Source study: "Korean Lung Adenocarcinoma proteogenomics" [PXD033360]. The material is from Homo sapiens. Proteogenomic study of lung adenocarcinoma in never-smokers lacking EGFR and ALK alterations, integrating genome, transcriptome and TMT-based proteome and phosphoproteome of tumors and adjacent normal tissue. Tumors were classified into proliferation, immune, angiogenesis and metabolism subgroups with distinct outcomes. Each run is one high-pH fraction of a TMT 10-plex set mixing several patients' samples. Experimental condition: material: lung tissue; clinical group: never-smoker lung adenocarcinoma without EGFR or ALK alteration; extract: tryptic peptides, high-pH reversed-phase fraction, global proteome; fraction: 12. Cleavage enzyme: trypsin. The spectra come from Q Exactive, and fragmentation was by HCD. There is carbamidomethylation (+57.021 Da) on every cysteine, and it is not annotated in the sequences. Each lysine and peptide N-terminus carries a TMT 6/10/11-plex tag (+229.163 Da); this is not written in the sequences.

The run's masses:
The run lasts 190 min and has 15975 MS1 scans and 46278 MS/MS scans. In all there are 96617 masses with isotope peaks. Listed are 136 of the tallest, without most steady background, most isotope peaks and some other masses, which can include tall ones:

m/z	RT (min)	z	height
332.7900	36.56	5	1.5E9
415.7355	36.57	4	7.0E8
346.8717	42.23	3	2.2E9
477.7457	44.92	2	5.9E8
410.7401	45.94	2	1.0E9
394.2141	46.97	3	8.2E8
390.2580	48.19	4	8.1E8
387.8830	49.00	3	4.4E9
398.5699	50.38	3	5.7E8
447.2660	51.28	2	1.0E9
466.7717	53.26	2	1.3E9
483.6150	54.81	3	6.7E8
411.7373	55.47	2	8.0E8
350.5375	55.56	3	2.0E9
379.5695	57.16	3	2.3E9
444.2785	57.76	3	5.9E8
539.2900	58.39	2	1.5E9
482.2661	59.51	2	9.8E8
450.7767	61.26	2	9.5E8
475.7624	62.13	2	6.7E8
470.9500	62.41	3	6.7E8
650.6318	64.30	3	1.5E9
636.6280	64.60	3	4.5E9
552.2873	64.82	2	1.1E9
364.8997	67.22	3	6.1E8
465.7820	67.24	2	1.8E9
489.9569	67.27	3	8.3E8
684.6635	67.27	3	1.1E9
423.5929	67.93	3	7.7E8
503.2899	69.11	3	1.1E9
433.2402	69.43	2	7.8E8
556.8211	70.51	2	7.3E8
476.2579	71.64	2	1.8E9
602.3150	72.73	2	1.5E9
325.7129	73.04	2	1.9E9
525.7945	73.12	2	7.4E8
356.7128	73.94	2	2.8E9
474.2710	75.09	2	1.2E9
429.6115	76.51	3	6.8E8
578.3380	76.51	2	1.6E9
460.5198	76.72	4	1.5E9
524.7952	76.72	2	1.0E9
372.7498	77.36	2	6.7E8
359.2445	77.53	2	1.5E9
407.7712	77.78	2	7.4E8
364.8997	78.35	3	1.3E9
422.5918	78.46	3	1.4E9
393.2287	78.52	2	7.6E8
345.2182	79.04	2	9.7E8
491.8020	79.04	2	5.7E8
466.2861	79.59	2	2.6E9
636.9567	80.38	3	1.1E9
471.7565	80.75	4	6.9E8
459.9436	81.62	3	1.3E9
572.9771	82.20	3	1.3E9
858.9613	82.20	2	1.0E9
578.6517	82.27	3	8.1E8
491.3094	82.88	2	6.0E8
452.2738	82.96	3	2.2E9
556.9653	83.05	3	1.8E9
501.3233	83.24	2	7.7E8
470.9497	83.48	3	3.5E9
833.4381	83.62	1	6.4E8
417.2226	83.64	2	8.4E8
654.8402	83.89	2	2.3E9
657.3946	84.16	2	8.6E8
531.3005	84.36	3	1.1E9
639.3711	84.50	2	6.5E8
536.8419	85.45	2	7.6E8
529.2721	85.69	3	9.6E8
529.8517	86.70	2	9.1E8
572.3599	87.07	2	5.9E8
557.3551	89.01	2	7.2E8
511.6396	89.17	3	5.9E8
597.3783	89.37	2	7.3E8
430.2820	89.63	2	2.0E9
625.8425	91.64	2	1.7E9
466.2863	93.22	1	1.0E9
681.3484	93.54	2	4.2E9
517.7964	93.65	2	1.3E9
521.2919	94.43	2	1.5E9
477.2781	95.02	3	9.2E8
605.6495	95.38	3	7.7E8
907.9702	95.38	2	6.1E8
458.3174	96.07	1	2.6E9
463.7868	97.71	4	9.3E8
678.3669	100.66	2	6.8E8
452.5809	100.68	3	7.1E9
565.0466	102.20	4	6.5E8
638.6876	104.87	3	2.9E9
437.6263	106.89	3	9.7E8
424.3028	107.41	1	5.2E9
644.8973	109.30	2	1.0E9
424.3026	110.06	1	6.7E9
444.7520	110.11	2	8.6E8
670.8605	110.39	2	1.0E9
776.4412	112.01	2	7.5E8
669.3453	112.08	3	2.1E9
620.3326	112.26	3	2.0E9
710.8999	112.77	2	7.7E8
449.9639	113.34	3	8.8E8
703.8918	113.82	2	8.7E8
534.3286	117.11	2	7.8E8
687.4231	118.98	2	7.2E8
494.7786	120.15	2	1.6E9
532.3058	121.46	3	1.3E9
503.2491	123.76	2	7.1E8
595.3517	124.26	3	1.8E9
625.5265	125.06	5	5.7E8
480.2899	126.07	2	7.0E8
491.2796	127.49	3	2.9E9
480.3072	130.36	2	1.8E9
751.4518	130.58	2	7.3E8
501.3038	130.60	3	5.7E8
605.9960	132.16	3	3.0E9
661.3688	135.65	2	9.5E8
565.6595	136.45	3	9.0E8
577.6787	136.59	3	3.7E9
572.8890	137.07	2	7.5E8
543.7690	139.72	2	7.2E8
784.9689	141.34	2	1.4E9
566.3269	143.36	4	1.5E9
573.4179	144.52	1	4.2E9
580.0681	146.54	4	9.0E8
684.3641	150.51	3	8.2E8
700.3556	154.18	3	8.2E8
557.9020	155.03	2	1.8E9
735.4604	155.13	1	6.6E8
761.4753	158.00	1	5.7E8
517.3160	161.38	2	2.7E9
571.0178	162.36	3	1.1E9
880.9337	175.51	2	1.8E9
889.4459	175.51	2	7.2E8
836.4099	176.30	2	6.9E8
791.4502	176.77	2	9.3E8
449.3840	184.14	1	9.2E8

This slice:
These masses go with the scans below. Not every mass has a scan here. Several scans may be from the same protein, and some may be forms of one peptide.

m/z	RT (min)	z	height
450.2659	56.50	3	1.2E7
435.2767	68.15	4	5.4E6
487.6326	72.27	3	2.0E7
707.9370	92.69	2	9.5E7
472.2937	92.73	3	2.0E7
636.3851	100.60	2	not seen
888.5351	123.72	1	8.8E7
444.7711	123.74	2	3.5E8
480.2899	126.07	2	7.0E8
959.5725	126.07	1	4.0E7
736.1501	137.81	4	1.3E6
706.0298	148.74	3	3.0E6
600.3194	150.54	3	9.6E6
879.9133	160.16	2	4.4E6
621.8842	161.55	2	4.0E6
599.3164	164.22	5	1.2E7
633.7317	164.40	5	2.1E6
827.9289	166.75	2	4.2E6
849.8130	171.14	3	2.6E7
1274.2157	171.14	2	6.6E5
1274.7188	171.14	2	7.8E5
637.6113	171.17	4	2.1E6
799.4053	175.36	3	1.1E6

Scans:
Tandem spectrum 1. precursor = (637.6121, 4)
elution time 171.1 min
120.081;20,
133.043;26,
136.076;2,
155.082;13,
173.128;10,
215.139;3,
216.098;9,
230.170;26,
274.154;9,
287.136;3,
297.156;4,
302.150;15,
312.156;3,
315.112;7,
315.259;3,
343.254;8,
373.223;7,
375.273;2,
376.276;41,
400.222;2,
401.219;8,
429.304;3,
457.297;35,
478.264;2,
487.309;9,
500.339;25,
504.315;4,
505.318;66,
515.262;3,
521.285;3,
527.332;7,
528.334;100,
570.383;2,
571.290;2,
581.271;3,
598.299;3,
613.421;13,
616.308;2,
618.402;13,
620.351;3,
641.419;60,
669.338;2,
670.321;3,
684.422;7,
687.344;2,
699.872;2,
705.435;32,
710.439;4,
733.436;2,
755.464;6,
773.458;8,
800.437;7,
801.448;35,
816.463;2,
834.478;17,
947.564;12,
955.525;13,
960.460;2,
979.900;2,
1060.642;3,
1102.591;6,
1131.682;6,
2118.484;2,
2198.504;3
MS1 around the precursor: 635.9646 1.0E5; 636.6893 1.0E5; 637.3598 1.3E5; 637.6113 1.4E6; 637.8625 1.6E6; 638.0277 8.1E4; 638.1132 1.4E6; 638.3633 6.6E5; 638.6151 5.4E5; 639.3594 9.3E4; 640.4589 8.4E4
Interpreted peaks: Imm-F at 120.081, Imm-C(cam) at 133.043, int(PG) at 155.082, int(NT) at 216.098, intact tag at 230.170, int(NTA) at 287.136, int(PGF) at 302.150, int(CPG) at 315.112, a1 at 315.259, b1 at 343.254, y1 at 376.276, int(NTAI) at 400.222, int(PGFV) at 401.219, a2 at 429.304, b2 at 457.297, y2-H2O at 487.309, a3 at 500.339, y2 at 505.318, int(PGFVN) at 515.262, b3 at 528.334, a4 at 613.421, int(PGFVNT) at 616.308, y3 at 618.402, b4 at 641.419, y4 at 705.435, a5 at 773.458, b5 at 801.448, y5-H2O at 816.463, y5 at 834.478, y6 at 947.564, b7 at 955.525, y7 at 1060.642, b8 at 1102.591, y8 at 1131.682
Top candidate: LNAICPGFVNTAILESIEK
Est. probability: 99%
Source protein: 15-hydroxyprostaglandin dehydrogenase [NAD(+)] (HPGD, P15428)

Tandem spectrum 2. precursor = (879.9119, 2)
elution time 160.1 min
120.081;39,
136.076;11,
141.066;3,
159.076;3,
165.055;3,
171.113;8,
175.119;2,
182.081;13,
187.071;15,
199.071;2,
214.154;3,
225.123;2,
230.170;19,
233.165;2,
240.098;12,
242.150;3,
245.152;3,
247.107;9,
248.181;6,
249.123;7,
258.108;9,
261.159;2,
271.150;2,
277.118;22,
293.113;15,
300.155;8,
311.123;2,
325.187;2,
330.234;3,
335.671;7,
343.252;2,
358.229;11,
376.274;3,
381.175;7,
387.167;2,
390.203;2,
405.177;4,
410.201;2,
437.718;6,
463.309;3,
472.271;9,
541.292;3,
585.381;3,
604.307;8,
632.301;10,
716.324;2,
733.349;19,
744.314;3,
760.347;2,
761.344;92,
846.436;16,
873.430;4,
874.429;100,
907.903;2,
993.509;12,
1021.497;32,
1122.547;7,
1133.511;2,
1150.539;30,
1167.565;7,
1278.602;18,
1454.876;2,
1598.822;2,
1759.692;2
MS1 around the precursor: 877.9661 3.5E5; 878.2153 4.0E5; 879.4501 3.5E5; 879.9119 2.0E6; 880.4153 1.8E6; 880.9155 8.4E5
Interpreted peaks: Imm-F at 120.081, Imm-Y at 136.076, int(GE-CO) at 159.076, int(LG) at 171.113, y1 at 182.081, int(GE) at 187.071, int(QL-CO) at 214.154, intact tag at 230.170, int(LF-CO) at 233.165, int(EQ-H2O) at 240.098, int(QL) at 242.150, int(FE-CO) at 249.123, int(EQ) at 258.108, int(LF) at 261.159, int(FE) at 277.118, y2-H2O at 293.113, int(LGE) at 300.155, y2 at 311.123, a1 at 330.234, b1 at 358.229, int(FEQ-H2O) at 387.167, int(ELF) at 390.203, int(FEQ) at 405.177, b2 at 472.271, a3 at 604.307, b3 at 632.301, a4 at 733.349, b4-NH3 at 744.314, b4 at 761.344, a5 at 846.436, b5 at 874.429, b6 at 1021.497, a7 at 1122.547, b7-NH3 at 1133.511, b7 at 1150.539, b8 at 1278.602
Top candidate: QNCELFEQLGEY
Est. probability: 99%
Source protein: Albumin (ALB, P02768)

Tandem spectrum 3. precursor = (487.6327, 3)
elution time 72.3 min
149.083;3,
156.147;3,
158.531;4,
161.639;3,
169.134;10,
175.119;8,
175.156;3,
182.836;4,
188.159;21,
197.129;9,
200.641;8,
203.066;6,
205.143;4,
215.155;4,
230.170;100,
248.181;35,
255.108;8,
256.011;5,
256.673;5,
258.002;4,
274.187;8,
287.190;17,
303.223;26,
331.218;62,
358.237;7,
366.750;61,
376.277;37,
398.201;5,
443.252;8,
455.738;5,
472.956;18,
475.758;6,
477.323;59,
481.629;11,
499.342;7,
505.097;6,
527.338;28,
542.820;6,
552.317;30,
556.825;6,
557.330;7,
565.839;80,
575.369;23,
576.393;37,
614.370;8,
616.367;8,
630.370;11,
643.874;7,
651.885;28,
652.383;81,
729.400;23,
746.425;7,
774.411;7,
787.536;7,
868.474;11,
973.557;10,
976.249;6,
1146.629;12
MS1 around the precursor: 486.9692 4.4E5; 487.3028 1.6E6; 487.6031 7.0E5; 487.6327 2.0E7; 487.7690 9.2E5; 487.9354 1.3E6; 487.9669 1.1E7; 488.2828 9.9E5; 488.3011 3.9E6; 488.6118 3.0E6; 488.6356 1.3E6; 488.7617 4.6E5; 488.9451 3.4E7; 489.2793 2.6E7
Interpreted peaks: int(PV-CO) at 169.134, int(PV) at 197.129, int(SD) at 203.066, intact tag at 230.170, a1 at 303.223, b1 at 331.218, y4-NH3++ at 358.237, y4++ at 366.750, y1 at 376.277, b6++ at 443.252, y2 at 477.323, parent-H2O+++ at 481.629, a3 at 499.342, b3 at 527.338, y8-NH3++ at 557.330, y8++ at 565.839, y3 at 576.393, b4 at 614.370, b5 at 729.400, b6-NH3 at 868.474
Top candidate: TPVSDRVTK
Est. probability: 99%
Source protein: Albumin (ALB, P02768)

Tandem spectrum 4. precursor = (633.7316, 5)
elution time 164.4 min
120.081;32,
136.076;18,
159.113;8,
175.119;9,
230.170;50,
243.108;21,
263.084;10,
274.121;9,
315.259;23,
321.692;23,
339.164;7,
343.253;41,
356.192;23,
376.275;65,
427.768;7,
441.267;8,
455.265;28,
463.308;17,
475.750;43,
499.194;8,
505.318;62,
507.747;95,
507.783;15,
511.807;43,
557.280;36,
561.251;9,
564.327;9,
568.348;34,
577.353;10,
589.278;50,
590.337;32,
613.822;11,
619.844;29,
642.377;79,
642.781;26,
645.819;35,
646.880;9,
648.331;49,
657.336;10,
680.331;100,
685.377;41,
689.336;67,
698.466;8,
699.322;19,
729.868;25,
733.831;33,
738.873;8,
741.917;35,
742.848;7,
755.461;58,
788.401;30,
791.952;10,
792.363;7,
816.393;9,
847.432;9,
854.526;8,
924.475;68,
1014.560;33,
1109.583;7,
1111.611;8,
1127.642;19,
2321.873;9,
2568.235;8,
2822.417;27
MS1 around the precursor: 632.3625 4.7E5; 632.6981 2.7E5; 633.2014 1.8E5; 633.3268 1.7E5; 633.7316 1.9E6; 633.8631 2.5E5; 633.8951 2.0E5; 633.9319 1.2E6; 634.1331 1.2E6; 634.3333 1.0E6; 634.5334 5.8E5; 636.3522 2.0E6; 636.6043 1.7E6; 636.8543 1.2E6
Interpreted peaks: Imm-Y at 136.076, intact tag at 230.170, y3++ at 321.692, int(LNQ) at 356.192, y1 at 376.275, y5++ at 427.768, y2 at 505.318, y6++ at 507.783, b7++ at 561.251, y7++ at 564.327, y8-NH3++ at 619.844, y3 at 642.377, b8++ at 642.781, y9++ at 685.377, b9++ at 699.322, b10-H2O++ at 733.831, y10++ at 741.917, y4 at 755.461, y5 at 854.526, y6 at 1014.560, y7 at 1127.642
Top candidate: RM(+31.99)PCAEDYLSVVLNQLCVLHEK
Est. probability: 80%
Source protein: Albumin (ALB, P02768), if the peptide is right

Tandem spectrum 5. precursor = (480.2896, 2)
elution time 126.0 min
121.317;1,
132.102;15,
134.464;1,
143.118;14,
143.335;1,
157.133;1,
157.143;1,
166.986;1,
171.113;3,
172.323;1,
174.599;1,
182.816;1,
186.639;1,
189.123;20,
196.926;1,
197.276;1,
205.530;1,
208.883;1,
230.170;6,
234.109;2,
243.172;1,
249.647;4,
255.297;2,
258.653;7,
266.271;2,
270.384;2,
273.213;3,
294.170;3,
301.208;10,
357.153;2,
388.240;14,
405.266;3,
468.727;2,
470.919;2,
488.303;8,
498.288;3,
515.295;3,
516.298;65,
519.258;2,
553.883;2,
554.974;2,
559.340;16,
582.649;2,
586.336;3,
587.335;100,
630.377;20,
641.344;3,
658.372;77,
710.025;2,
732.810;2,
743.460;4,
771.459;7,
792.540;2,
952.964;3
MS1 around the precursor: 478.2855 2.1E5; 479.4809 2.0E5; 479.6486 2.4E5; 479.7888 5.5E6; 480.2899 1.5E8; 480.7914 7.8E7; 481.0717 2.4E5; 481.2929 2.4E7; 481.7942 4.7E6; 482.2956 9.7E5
Interpreted peaks: y1 at 132.102, y2-H2O at 171.113, y2 at 189.123, intact tag at 230.170, a1 at 273.213, b1 at 301.208, b2 at 388.240, a3 at 488.303, b3-H2O at 498.288, b3 at 516.298, a4 at 559.340, b4 at 587.335, a5 at 630.377, b5-NH3 at 641.344, b5 at 658.372, a6 at 743.460, b6 at 771.459
Top candidate: ASQAALGL
Est. probability: 99%
Source protein: Albumin (ALB, P02768)

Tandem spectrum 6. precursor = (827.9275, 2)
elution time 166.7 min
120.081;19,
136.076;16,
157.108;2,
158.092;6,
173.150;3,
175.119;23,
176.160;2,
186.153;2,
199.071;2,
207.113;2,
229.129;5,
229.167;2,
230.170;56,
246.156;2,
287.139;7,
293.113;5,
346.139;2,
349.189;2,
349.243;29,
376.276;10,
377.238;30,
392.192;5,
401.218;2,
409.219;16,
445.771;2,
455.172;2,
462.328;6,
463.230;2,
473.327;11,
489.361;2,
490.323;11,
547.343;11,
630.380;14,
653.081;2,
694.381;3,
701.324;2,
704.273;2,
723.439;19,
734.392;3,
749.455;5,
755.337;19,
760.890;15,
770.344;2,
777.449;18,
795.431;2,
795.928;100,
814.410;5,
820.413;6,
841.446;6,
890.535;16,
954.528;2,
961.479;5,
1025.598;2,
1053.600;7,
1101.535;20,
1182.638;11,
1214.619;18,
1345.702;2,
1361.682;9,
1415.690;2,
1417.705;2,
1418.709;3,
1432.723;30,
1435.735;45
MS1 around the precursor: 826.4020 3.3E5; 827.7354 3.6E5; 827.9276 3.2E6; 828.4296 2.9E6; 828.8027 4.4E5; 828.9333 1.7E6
Interpreted peaks: Imm-F at 120.081, Imm-Y at 136.076, y1-H2O at 157.108, y1-NH3 at 158.092, y1 at 175.119, y2-NH3 at 229.129, intact tag at 230.170, y2 at 246.156, a1 at 349.243, b1 at 377.238, y3-NH3 at 392.192, y3 at 409.219, a2 at 462.328, b2 at 490.323, b3 at 547.343, b4-CH4SO at 630.380, b4 at 694.381, y5 at 701.324, b5-CH4SO at 777.449, parent-CH4SO++ at 795.928, y6 at 814.410, b5 at 841.446, b6-CH4SO at 890.535, b6 at 954.528, y7 at 961.479, b7-CH4SO at 1053.600, y9-CH4SO at 1101.535, b8-CH4SO at 1182.638, y10-CH4SO at 1214.619, b9-CH4SO at 1345.702
Top candidate: FLGM(+15.99)FLYEYAR
Est. probability: 99%
Source protein: Albumin (ALB, P02768)

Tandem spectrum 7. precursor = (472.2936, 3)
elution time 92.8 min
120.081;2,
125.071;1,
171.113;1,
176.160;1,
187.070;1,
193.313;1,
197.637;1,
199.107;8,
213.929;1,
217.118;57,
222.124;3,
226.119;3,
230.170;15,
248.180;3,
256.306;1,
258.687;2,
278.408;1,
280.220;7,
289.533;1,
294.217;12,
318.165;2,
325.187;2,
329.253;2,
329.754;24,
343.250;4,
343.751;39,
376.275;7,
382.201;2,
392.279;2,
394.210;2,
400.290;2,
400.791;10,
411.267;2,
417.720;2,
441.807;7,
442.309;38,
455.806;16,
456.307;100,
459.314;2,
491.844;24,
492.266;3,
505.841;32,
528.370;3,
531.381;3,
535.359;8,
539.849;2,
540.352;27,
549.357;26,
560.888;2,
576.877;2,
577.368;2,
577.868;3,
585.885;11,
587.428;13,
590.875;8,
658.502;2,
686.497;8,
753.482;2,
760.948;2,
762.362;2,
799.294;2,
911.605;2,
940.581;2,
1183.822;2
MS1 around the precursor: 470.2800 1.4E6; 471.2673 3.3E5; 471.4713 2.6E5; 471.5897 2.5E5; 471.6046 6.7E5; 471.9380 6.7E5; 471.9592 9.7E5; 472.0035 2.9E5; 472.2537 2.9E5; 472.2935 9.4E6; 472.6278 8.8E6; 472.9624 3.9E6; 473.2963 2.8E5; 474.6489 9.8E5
Interpreted peaks: y2-H2O at 199.107, y2 at 217.118, int(PQ) at 226.119, intact tag at 230.170, b1++ at 294.217, y3 at 318.165, int(VPQ) at 325.187, b2++ at 343.751, b3++ at 392.279, b4++ at 456.307, b5++ at 505.841, b6-H2O++ at 540.352, b6++ at 549.357, b1 at 587.428, b7-H2O++ at 590.875, a2 at 658.502, b2 at 686.497, b4 at 911.605
Top candidate: KVPQVSTPT
Est. probability: 99%
Source protein: Albumin (ALB, P02768)

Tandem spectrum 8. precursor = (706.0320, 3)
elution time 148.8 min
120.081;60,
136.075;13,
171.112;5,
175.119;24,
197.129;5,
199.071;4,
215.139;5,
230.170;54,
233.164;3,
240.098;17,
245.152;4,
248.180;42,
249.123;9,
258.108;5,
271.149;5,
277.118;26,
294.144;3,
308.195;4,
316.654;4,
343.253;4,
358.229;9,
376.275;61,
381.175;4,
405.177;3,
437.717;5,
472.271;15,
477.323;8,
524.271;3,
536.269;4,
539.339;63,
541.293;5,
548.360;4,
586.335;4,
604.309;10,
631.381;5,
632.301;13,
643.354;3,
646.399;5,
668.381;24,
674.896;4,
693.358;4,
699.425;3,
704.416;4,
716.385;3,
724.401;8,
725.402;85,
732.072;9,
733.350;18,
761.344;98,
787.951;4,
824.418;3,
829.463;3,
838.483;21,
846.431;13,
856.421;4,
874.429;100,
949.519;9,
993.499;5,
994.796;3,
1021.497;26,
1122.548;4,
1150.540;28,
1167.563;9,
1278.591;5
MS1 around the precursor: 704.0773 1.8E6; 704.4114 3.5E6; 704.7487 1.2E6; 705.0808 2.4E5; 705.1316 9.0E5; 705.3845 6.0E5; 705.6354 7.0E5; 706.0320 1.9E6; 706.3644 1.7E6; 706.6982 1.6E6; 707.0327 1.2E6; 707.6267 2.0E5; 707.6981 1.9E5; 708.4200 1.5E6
Against scan 2, this peptide measures about 357.26 Da heavier. Recurring here: scan 2's b1, b2, b3, b4, b5, b6, b7 and b8. Shifted by that mass: that scan's y1 to 539.339 (y2 here), y2 to 668.381 (y3 here).
Interpreted peaks: Imm-F at 120.081, Imm-Y at 136.075, int(LG) at 171.112, intact tag at 230.170, int(EQ-H2O) at 240.098, int(FE-CO) at 249.123, int(EQ) at 258.108, int(FE) at 277.118, b1 at 358.229, y1 at 376.275, int(FEQ) at 405.177, b2 at 472.271, y2 at 539.339, a3 at 604.309, b3 at 632.301, y3 at 668.381, y4 at 725.402, a4 at 733.350, b4 at 761.344, y5 at 838.483, a5 at 846.431, b5-H2O at 856.421, b5 at 874.429, y6-NH3 at 949.519, a6 at 993.499, b6 at 1021.497, a7 at 1122.548, b7 at 1150.540, b8 at 1278.591
Top candidate: QNCELFEQLGEYK
Est. probability: 99%
Source protein: Albumin (ALB, P02768)

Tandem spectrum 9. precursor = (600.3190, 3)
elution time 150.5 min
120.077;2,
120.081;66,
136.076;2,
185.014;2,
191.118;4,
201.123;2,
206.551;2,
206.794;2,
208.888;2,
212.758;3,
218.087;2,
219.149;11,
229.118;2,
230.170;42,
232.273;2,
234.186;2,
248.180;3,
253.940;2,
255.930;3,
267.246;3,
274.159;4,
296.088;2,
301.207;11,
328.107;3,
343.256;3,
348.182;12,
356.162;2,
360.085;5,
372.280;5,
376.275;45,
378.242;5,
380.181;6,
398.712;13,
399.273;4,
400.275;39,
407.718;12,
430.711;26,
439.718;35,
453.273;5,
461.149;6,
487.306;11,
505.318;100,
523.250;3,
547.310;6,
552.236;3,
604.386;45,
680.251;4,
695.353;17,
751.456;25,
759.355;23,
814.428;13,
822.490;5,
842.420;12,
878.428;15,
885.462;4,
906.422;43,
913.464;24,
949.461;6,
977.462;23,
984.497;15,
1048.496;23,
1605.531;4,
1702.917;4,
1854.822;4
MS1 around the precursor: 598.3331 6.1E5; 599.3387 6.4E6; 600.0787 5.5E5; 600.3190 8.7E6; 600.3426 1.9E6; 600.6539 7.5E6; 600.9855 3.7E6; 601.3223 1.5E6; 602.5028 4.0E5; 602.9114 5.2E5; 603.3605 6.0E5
Interpreted peaks: Imm-F at 120.081, int(VE-CO) at 201.123, int(VE) at 229.118, intact tag at 230.170, b1 at 301.207, int(M(+15.99)D(-18.01)D) at 360.085, a2 at 372.280, y1 at 376.275, b2 at 400.275, y2-H2O at 487.306, y2 at 505.318, b3 at 547.310, y3 at 604.386, b5-CH4SO at 695.353, y4 at 751.456, b5 at 759.355, y5 at 822.490, b6-CH4SO at 842.420, a6 at 878.428, b6 at 906.422, b7-CH4SO at 913.464, a7 at 949.461, b7 at 977.462, b8-CH4SO at 984.497, b8 at 1048.496
Top candidate: AVM(+15.99)D(-18.01)DFAAFVEK
Est. probability: 45%
Competing matches: AVM(+15.99)DD(-18.01)FAAFVEK (45%)
These differ only in where the modification sits.
Source protein: Albumin (ALB, P02768)

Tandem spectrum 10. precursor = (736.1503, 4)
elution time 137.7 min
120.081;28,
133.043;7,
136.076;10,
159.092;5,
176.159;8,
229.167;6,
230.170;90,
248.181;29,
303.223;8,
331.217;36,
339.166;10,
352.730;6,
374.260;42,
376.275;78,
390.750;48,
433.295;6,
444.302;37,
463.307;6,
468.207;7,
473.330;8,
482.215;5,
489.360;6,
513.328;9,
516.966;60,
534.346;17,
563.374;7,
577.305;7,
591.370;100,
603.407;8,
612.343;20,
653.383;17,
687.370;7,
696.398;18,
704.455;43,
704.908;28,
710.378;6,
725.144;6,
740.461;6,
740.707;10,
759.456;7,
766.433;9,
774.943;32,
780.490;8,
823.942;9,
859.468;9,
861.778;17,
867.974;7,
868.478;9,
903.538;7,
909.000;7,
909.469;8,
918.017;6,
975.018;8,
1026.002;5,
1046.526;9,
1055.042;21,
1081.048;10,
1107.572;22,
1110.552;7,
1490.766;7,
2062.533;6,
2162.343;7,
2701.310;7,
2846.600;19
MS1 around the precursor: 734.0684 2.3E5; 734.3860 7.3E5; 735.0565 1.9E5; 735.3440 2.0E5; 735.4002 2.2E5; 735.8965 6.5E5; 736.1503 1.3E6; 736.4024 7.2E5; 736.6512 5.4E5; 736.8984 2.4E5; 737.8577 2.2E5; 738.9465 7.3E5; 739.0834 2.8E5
Interpreted peaks: Imm-F at 120.081, Imm-C(cam) at 133.043, intact tag at 230.170, a1 at 303.223, b1 at 331.217, y1 at 376.275, y4++ at 390.750, b2 at 444.302, y10+++ at 516.966, a3 at 563.374, b3 at 591.370, b4 at 704.455, y10-NH3++ at 766.433, y10++ at 774.943, y4 at 780.490, y11-NH3++ at 823.942, y12-NH3++ at 859.468, y12++ at 867.974, y12++ iso1 at 868.478, y13-NH3++ at 909.000, y14++ at 975.018, y15-NH3++ at 1046.526, y15++ at 1055.042, b16++ at 1081.048, b7 at 1107.572, y16-NH3++ at 1110.552
Top candidate: TLFIQCDVADQQQLRDTFRK via the M+1 peak
Est. probability: 99%
Source protein: 15-hydroxyprostaglandin dehydrogenase [NAD(+)] (HPGD, P15428)

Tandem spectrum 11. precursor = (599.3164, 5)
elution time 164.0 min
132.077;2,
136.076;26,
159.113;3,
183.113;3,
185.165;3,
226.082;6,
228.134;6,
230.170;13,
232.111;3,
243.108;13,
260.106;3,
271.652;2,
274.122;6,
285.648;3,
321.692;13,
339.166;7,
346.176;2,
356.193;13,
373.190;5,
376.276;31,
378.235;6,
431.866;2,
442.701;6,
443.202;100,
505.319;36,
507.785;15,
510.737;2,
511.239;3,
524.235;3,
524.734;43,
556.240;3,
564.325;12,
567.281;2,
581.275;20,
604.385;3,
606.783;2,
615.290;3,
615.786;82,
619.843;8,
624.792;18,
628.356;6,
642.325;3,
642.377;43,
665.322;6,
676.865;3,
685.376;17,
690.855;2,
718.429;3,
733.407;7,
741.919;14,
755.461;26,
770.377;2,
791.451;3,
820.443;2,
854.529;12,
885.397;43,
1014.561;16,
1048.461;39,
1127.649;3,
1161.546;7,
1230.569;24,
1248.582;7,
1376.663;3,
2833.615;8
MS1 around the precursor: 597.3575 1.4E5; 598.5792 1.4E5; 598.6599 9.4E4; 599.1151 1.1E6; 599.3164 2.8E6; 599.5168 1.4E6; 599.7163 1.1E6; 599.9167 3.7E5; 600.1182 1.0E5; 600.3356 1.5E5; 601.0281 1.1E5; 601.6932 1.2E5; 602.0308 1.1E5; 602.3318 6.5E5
Interpreted peaks: Imm-Y at 136.076, intact tag at 230.170, y3++ at 321.692, int(LNQ) at 356.193, int(LCV) at 373.190, y1 at 376.276, y4++ at 378.235, y2 at 505.319, y6++ at 507.785, y7++ at 564.325, y8-NH3++ at 619.843, y8++ at 628.356, y3 at 642.377, y9-NH3++ at 676.865, y9++ at 685.376, y10-NH3++ at 733.407, y10++ at 741.919, y4 at 755.461, y11++ at 791.451, y5 at 854.529, b6-CH4SO at 885.397, y6 at 1014.561, b7-CH4SO at 1048.461, y7 at 1127.649, b8-CH4SO at 1161.546, b9-CH4SO at 1248.582
Top candidate: M(+15.99)PCAEDYLSVVLNQLCVLHEK
Est. probability: 90%
Source protein: Albumin (ALB, P02768)

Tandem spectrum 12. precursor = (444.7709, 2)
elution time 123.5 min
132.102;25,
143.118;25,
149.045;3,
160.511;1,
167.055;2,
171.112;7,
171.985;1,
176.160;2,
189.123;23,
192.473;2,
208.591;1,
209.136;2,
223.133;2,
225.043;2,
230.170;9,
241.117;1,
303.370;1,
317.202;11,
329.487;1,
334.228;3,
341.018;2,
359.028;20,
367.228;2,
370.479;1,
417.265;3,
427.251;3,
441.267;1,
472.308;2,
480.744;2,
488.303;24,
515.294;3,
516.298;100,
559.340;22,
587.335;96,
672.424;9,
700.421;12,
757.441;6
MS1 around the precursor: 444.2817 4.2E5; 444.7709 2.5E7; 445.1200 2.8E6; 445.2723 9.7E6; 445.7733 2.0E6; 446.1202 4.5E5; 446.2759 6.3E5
Relative to scan 5, this peptide measures about 71.04 Da lighter. The peaks in common include scan 5's y1 and y2. Moved by the same mass: scan 5's b2 to 317.202 (b1 here), b4 to 516.298 (b3 here), b5 to 587.335 (b4 here), b6 to 700.421 (b5 here).
Interpreted peaks: y1 at 132.102, y2-H2O at 171.112, y2 at 189.123, intact tag at 230.170, b1 at 317.202, a2 at 417.265, b2-H2O at 427.251, a3 at 488.303, b3 at 516.298, a4 at 559.340, b4 at 587.335, a5 at 672.424, b5 at 700.421, b6 at 757.441
Top candidate: SQAALGL
Est. probability: 95%
Source protein: Albumin (ALB, P02768)

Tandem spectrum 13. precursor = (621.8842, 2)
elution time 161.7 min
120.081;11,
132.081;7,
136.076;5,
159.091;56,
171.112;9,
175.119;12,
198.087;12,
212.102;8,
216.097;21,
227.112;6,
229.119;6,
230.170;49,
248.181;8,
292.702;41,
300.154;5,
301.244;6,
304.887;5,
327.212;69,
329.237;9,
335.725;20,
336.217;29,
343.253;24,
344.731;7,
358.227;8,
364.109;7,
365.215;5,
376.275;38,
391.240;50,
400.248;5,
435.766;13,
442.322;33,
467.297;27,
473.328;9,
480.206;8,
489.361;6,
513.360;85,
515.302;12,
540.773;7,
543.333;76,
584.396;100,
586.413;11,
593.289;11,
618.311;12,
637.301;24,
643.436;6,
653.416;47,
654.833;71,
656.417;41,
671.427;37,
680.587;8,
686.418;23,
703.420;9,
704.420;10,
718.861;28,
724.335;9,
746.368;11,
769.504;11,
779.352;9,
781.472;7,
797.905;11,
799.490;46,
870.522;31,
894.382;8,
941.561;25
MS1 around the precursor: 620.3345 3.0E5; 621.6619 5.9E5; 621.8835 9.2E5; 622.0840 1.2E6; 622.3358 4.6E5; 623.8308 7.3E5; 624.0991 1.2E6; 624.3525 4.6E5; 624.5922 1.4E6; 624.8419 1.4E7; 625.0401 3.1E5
Against scan 5, this peptide measures about 283.19 Da heavier. Moved by the same mass: scan 5's b1 to 584.396 (b4 here), b2 to 671.427 (b5 here), b3 to 799.490 (b6 here), b4 to 870.522 (b7 here), b5 to 941.561 (b8 here).
Interpreted peaks: y2-H2O at 171.112, intact tag at 230.170, b1 at 343.253, b2 at 442.322, b3 at 513.360, b4 at 584.396, a5 at 643.436, b5-H2O at 653.416, b5 at 671.427, b6-H2O at 781.472, b6 at 799.490, b7 at 870.522, b8 at 941.561
Top candidate: LVAASQAALGL
Est. probability: 99%
Source protein: Albumin (ALB, P02768)

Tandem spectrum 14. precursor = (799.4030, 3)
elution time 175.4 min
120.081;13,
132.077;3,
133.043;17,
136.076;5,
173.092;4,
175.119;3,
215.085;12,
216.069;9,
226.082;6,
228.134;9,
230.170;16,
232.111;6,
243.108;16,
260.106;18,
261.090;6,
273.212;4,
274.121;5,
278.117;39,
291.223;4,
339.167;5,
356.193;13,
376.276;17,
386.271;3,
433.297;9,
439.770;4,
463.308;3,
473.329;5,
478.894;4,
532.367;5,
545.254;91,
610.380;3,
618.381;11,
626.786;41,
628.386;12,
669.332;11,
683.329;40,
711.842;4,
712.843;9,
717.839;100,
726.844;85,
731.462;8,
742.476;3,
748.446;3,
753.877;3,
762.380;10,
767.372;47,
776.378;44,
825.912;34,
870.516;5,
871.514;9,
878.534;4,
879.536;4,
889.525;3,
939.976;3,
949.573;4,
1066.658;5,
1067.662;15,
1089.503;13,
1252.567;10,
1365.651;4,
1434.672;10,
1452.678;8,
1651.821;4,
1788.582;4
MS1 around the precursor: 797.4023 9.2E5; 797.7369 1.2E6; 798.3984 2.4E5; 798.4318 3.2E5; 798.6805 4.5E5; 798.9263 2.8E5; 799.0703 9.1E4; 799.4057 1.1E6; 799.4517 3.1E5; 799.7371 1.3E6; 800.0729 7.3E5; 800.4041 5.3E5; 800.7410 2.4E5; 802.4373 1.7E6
Interpreted peaks: Imm-C(cam) at 133.043, Imm-Y at 136.076, int(LN) at 228.134, intact tag at 230.170, int(NQ) at 243.108, y2-H2O at 260.106, int(LC) at 274.121, y2 at 278.117, int(LNQ) at 356.193, b1 at 386.271, b7++ at 545.254, b8++ at 626.786, b9++ at 683.329, b10-H2O++ at 717.839, b10++ at 726.844, b11-H2O++ at 767.372, b11++ at 776.378, b12++ at 825.912, b7 at 1089.503, b8 at 1252.567, b9 at 1365.651, b10-H2O at 1434.672, b10 at 1452.678
Top candidate: RMPCAEDYLSVVLNQLCV
Est. probability: 90%
Source protein: Albumin (ALB, P02768)

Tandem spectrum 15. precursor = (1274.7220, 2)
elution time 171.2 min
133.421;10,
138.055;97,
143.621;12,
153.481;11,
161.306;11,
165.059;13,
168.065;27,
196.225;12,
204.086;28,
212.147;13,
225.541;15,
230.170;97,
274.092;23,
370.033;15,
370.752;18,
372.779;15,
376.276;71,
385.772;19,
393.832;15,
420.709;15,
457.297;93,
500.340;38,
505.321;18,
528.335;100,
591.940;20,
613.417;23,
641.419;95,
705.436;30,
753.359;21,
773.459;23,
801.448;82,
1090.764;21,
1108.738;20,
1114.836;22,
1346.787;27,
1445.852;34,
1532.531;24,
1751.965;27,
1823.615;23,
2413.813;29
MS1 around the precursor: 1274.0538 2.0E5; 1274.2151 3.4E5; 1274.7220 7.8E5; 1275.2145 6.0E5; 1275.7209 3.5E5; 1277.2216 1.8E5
Interpreted peaks: intact tag at 230.170, y1 at 376.276, b2 at 457.297, a3 at 500.340, y2 at 505.321, b3 at 528.335, b4 at 641.419, y4 at 705.436, a5 at 773.459, b5 at 801.448, y10 at 1346.787, y11 at 1445.852
Top candidate: LNAICPGFVNTAILESIEK via the M+1 peak
Est. probability: 99%
Source protein: 15-hydroxyprostaglandin dehydrogenase [NAD(+)] (HPGD, P15428)

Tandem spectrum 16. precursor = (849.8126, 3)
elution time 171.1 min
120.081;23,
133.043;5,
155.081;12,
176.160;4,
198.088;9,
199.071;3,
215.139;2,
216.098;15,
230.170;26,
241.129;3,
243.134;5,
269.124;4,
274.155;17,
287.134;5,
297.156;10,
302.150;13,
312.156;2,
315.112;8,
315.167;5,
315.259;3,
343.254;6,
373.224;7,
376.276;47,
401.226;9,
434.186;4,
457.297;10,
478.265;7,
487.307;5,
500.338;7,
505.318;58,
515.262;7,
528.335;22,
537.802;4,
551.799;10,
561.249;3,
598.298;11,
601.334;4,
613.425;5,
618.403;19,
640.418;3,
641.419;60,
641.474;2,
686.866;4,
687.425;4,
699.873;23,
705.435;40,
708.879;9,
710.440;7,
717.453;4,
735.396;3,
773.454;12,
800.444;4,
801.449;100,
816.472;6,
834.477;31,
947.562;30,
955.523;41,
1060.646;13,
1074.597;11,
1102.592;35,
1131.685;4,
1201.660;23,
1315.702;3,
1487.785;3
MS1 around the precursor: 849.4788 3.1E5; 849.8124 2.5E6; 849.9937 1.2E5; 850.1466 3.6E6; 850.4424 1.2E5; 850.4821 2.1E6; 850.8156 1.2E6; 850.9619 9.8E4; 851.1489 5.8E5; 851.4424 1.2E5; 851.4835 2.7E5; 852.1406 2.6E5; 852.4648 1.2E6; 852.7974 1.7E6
The same neutral mass as scan 1, in a different charge state and at about the same time. Recurring here: that scan's y1, y2, y3, y4, y5, y6, y7 and y8.
Interpreted peaks: Imm-F at 120.081, Imm-C(cam) at 133.043, int(PG) at 155.081, int(NT-H2O) at 198.088, int(LE-CO) at 215.139, int(NT) at 216.098, intact tag at 230.170, int(LE) at 243.134, int(NTA-H2O) at 269.124, int(NTA) at 287.134, int(VNT-H2O) at 297.156, int(PGF) at 302.150, int(CPG) at 315.112, int(VNT) at 315.167, a1 at 315.259, b1 at 343.254, y1 at 376.276, b2 at 457.297, y2-H2O at 487.307, a3 at 500.338, y2 at 505.318, int(PGFVN) at 515.262, b3 at 528.335, a4 at 613.425, y3 at 618.403, b4 at 641.419, y4-H2O at 687.425, y4 at 705.435, a5 at 773.454, b5 at 801.449, y5-H2O at 816.472, y5 at 834.477, y6 at 947.562, b7 at 955.523, y7 at 1060.646, a8 at 1074.597, b8 at 1102.592, y8 at 1131.685, b9 at 1201.660, b10 at 1315.702, b12 at 1487.785
Top candidate: LNAICPGFVNTAILESIEK
Est. probability: 99%
Source protein: 15-hydroxyprostaglandin dehydrogenase [NAD(+)] (HPGD, P15428)

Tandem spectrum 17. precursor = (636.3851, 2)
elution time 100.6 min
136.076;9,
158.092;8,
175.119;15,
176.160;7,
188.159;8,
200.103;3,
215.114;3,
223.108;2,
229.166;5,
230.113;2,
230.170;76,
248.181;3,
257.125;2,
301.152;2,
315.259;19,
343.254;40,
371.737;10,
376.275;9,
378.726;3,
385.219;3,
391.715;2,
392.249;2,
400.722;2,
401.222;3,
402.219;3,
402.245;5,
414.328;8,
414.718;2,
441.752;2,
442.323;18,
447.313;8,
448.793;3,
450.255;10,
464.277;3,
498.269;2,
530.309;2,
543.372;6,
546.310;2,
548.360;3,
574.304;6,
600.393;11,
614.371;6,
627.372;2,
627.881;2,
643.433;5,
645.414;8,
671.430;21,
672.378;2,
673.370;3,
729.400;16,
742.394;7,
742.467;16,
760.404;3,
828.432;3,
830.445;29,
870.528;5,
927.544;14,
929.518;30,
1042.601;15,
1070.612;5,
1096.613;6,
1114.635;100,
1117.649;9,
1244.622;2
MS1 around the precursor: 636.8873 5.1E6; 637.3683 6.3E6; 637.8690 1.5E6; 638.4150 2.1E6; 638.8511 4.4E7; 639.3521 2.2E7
Interpreted peaks: y1-NH3 at 158.092, y1 at 175.119, int(AQ) at 200.103, y2-NH3 at 215.114, int(TGA) at 230.113, intact tag at 230.170, int(AQG) at 257.125, int(TGAA) at 301.152, a1 at 315.259, b1 at 343.254, y4-NH3 at 385.219, y4 at 402.245, a2 at 414.328, b2 at 442.323, y5 at 530.309, b3 at 543.372, b4 at 600.393, a5 at 643.433, b5 at 671.430, y7 at 672.378, y8 at 729.400, b6 at 742.467, y9 at 830.445, b7 at 870.528, b8 at 927.544, y10 at 929.518
Top candidate: LVTGAAQGIGR
Est. probability: 99%
Source protein: 15-hydroxyprostaglandin dehydrogenase [NAD(+)] (HPGD, P15428)

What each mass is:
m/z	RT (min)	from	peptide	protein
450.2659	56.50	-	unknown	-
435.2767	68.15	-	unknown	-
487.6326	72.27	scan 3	TPVSDRVTK	ALB
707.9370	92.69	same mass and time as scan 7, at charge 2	KVPQVSTPT	ALB
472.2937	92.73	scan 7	KVPQVSTPT	ALB
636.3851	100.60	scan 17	LVTGAAQGIGR	HPGD
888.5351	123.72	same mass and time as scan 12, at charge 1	SQAALGL	ALB
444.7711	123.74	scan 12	SQAALGL	ALB
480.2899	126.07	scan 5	ASQAALGL	ALB
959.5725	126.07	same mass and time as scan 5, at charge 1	ASQAALGL	ALB
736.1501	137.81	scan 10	TLFIQCDVADQQQLRDTFRK via the M+1 peak	HPGD
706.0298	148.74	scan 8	QNCELFEQLGEYK	ALB
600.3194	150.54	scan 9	AVM(+15.99)D(-18.01)DFAAFVEK (site uncertain)	ALB
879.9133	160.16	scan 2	QNCELFEQLGEY	ALB
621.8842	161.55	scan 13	LVAASQAALGL	ALB
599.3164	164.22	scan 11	M(+15.99)PCAEDYLSVVLNQLCVLHEK	ALB
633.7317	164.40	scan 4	RM(+31.99)PCAEDYLSVVLNQLCVLHEK (uncertain)	ALB, if the peptide is right
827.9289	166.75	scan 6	FLGM(+15.99)FLYEYAR	ALB
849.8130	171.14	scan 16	LNAICPGFVNTAILESIEK	HPGD
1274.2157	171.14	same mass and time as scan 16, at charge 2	LNAICPGFVNTAILESIEK	HPGD
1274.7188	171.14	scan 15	LNAICPGFVNTAILESIEK via the M+1 peak	HPGD
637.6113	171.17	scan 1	LNAICPGFVNTAILESIEK	HPGD
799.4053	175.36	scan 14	RMPCAEDYLSVVLNQLCV	ALB

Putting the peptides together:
- Scans 1, 10, 15, 16 and 17: 3 peptides of 15-hydroxyprostaglandin dehydrogenase [NAD(+)] (HPGD, P15428). These scans cover residues 9-19, 58-77 and 178-196 of its 266 residues.
- Scans 2, 3, 5, 6, 7, 8, 9, 11, 12, 13 and 14: 11 peptides of Albumin (ALB, P02768). These scans cover residues 350-360, 414-426, 438-446, 469-499, 570-581 and 599-609 of its 609 residues. Scan 4 may belong here too.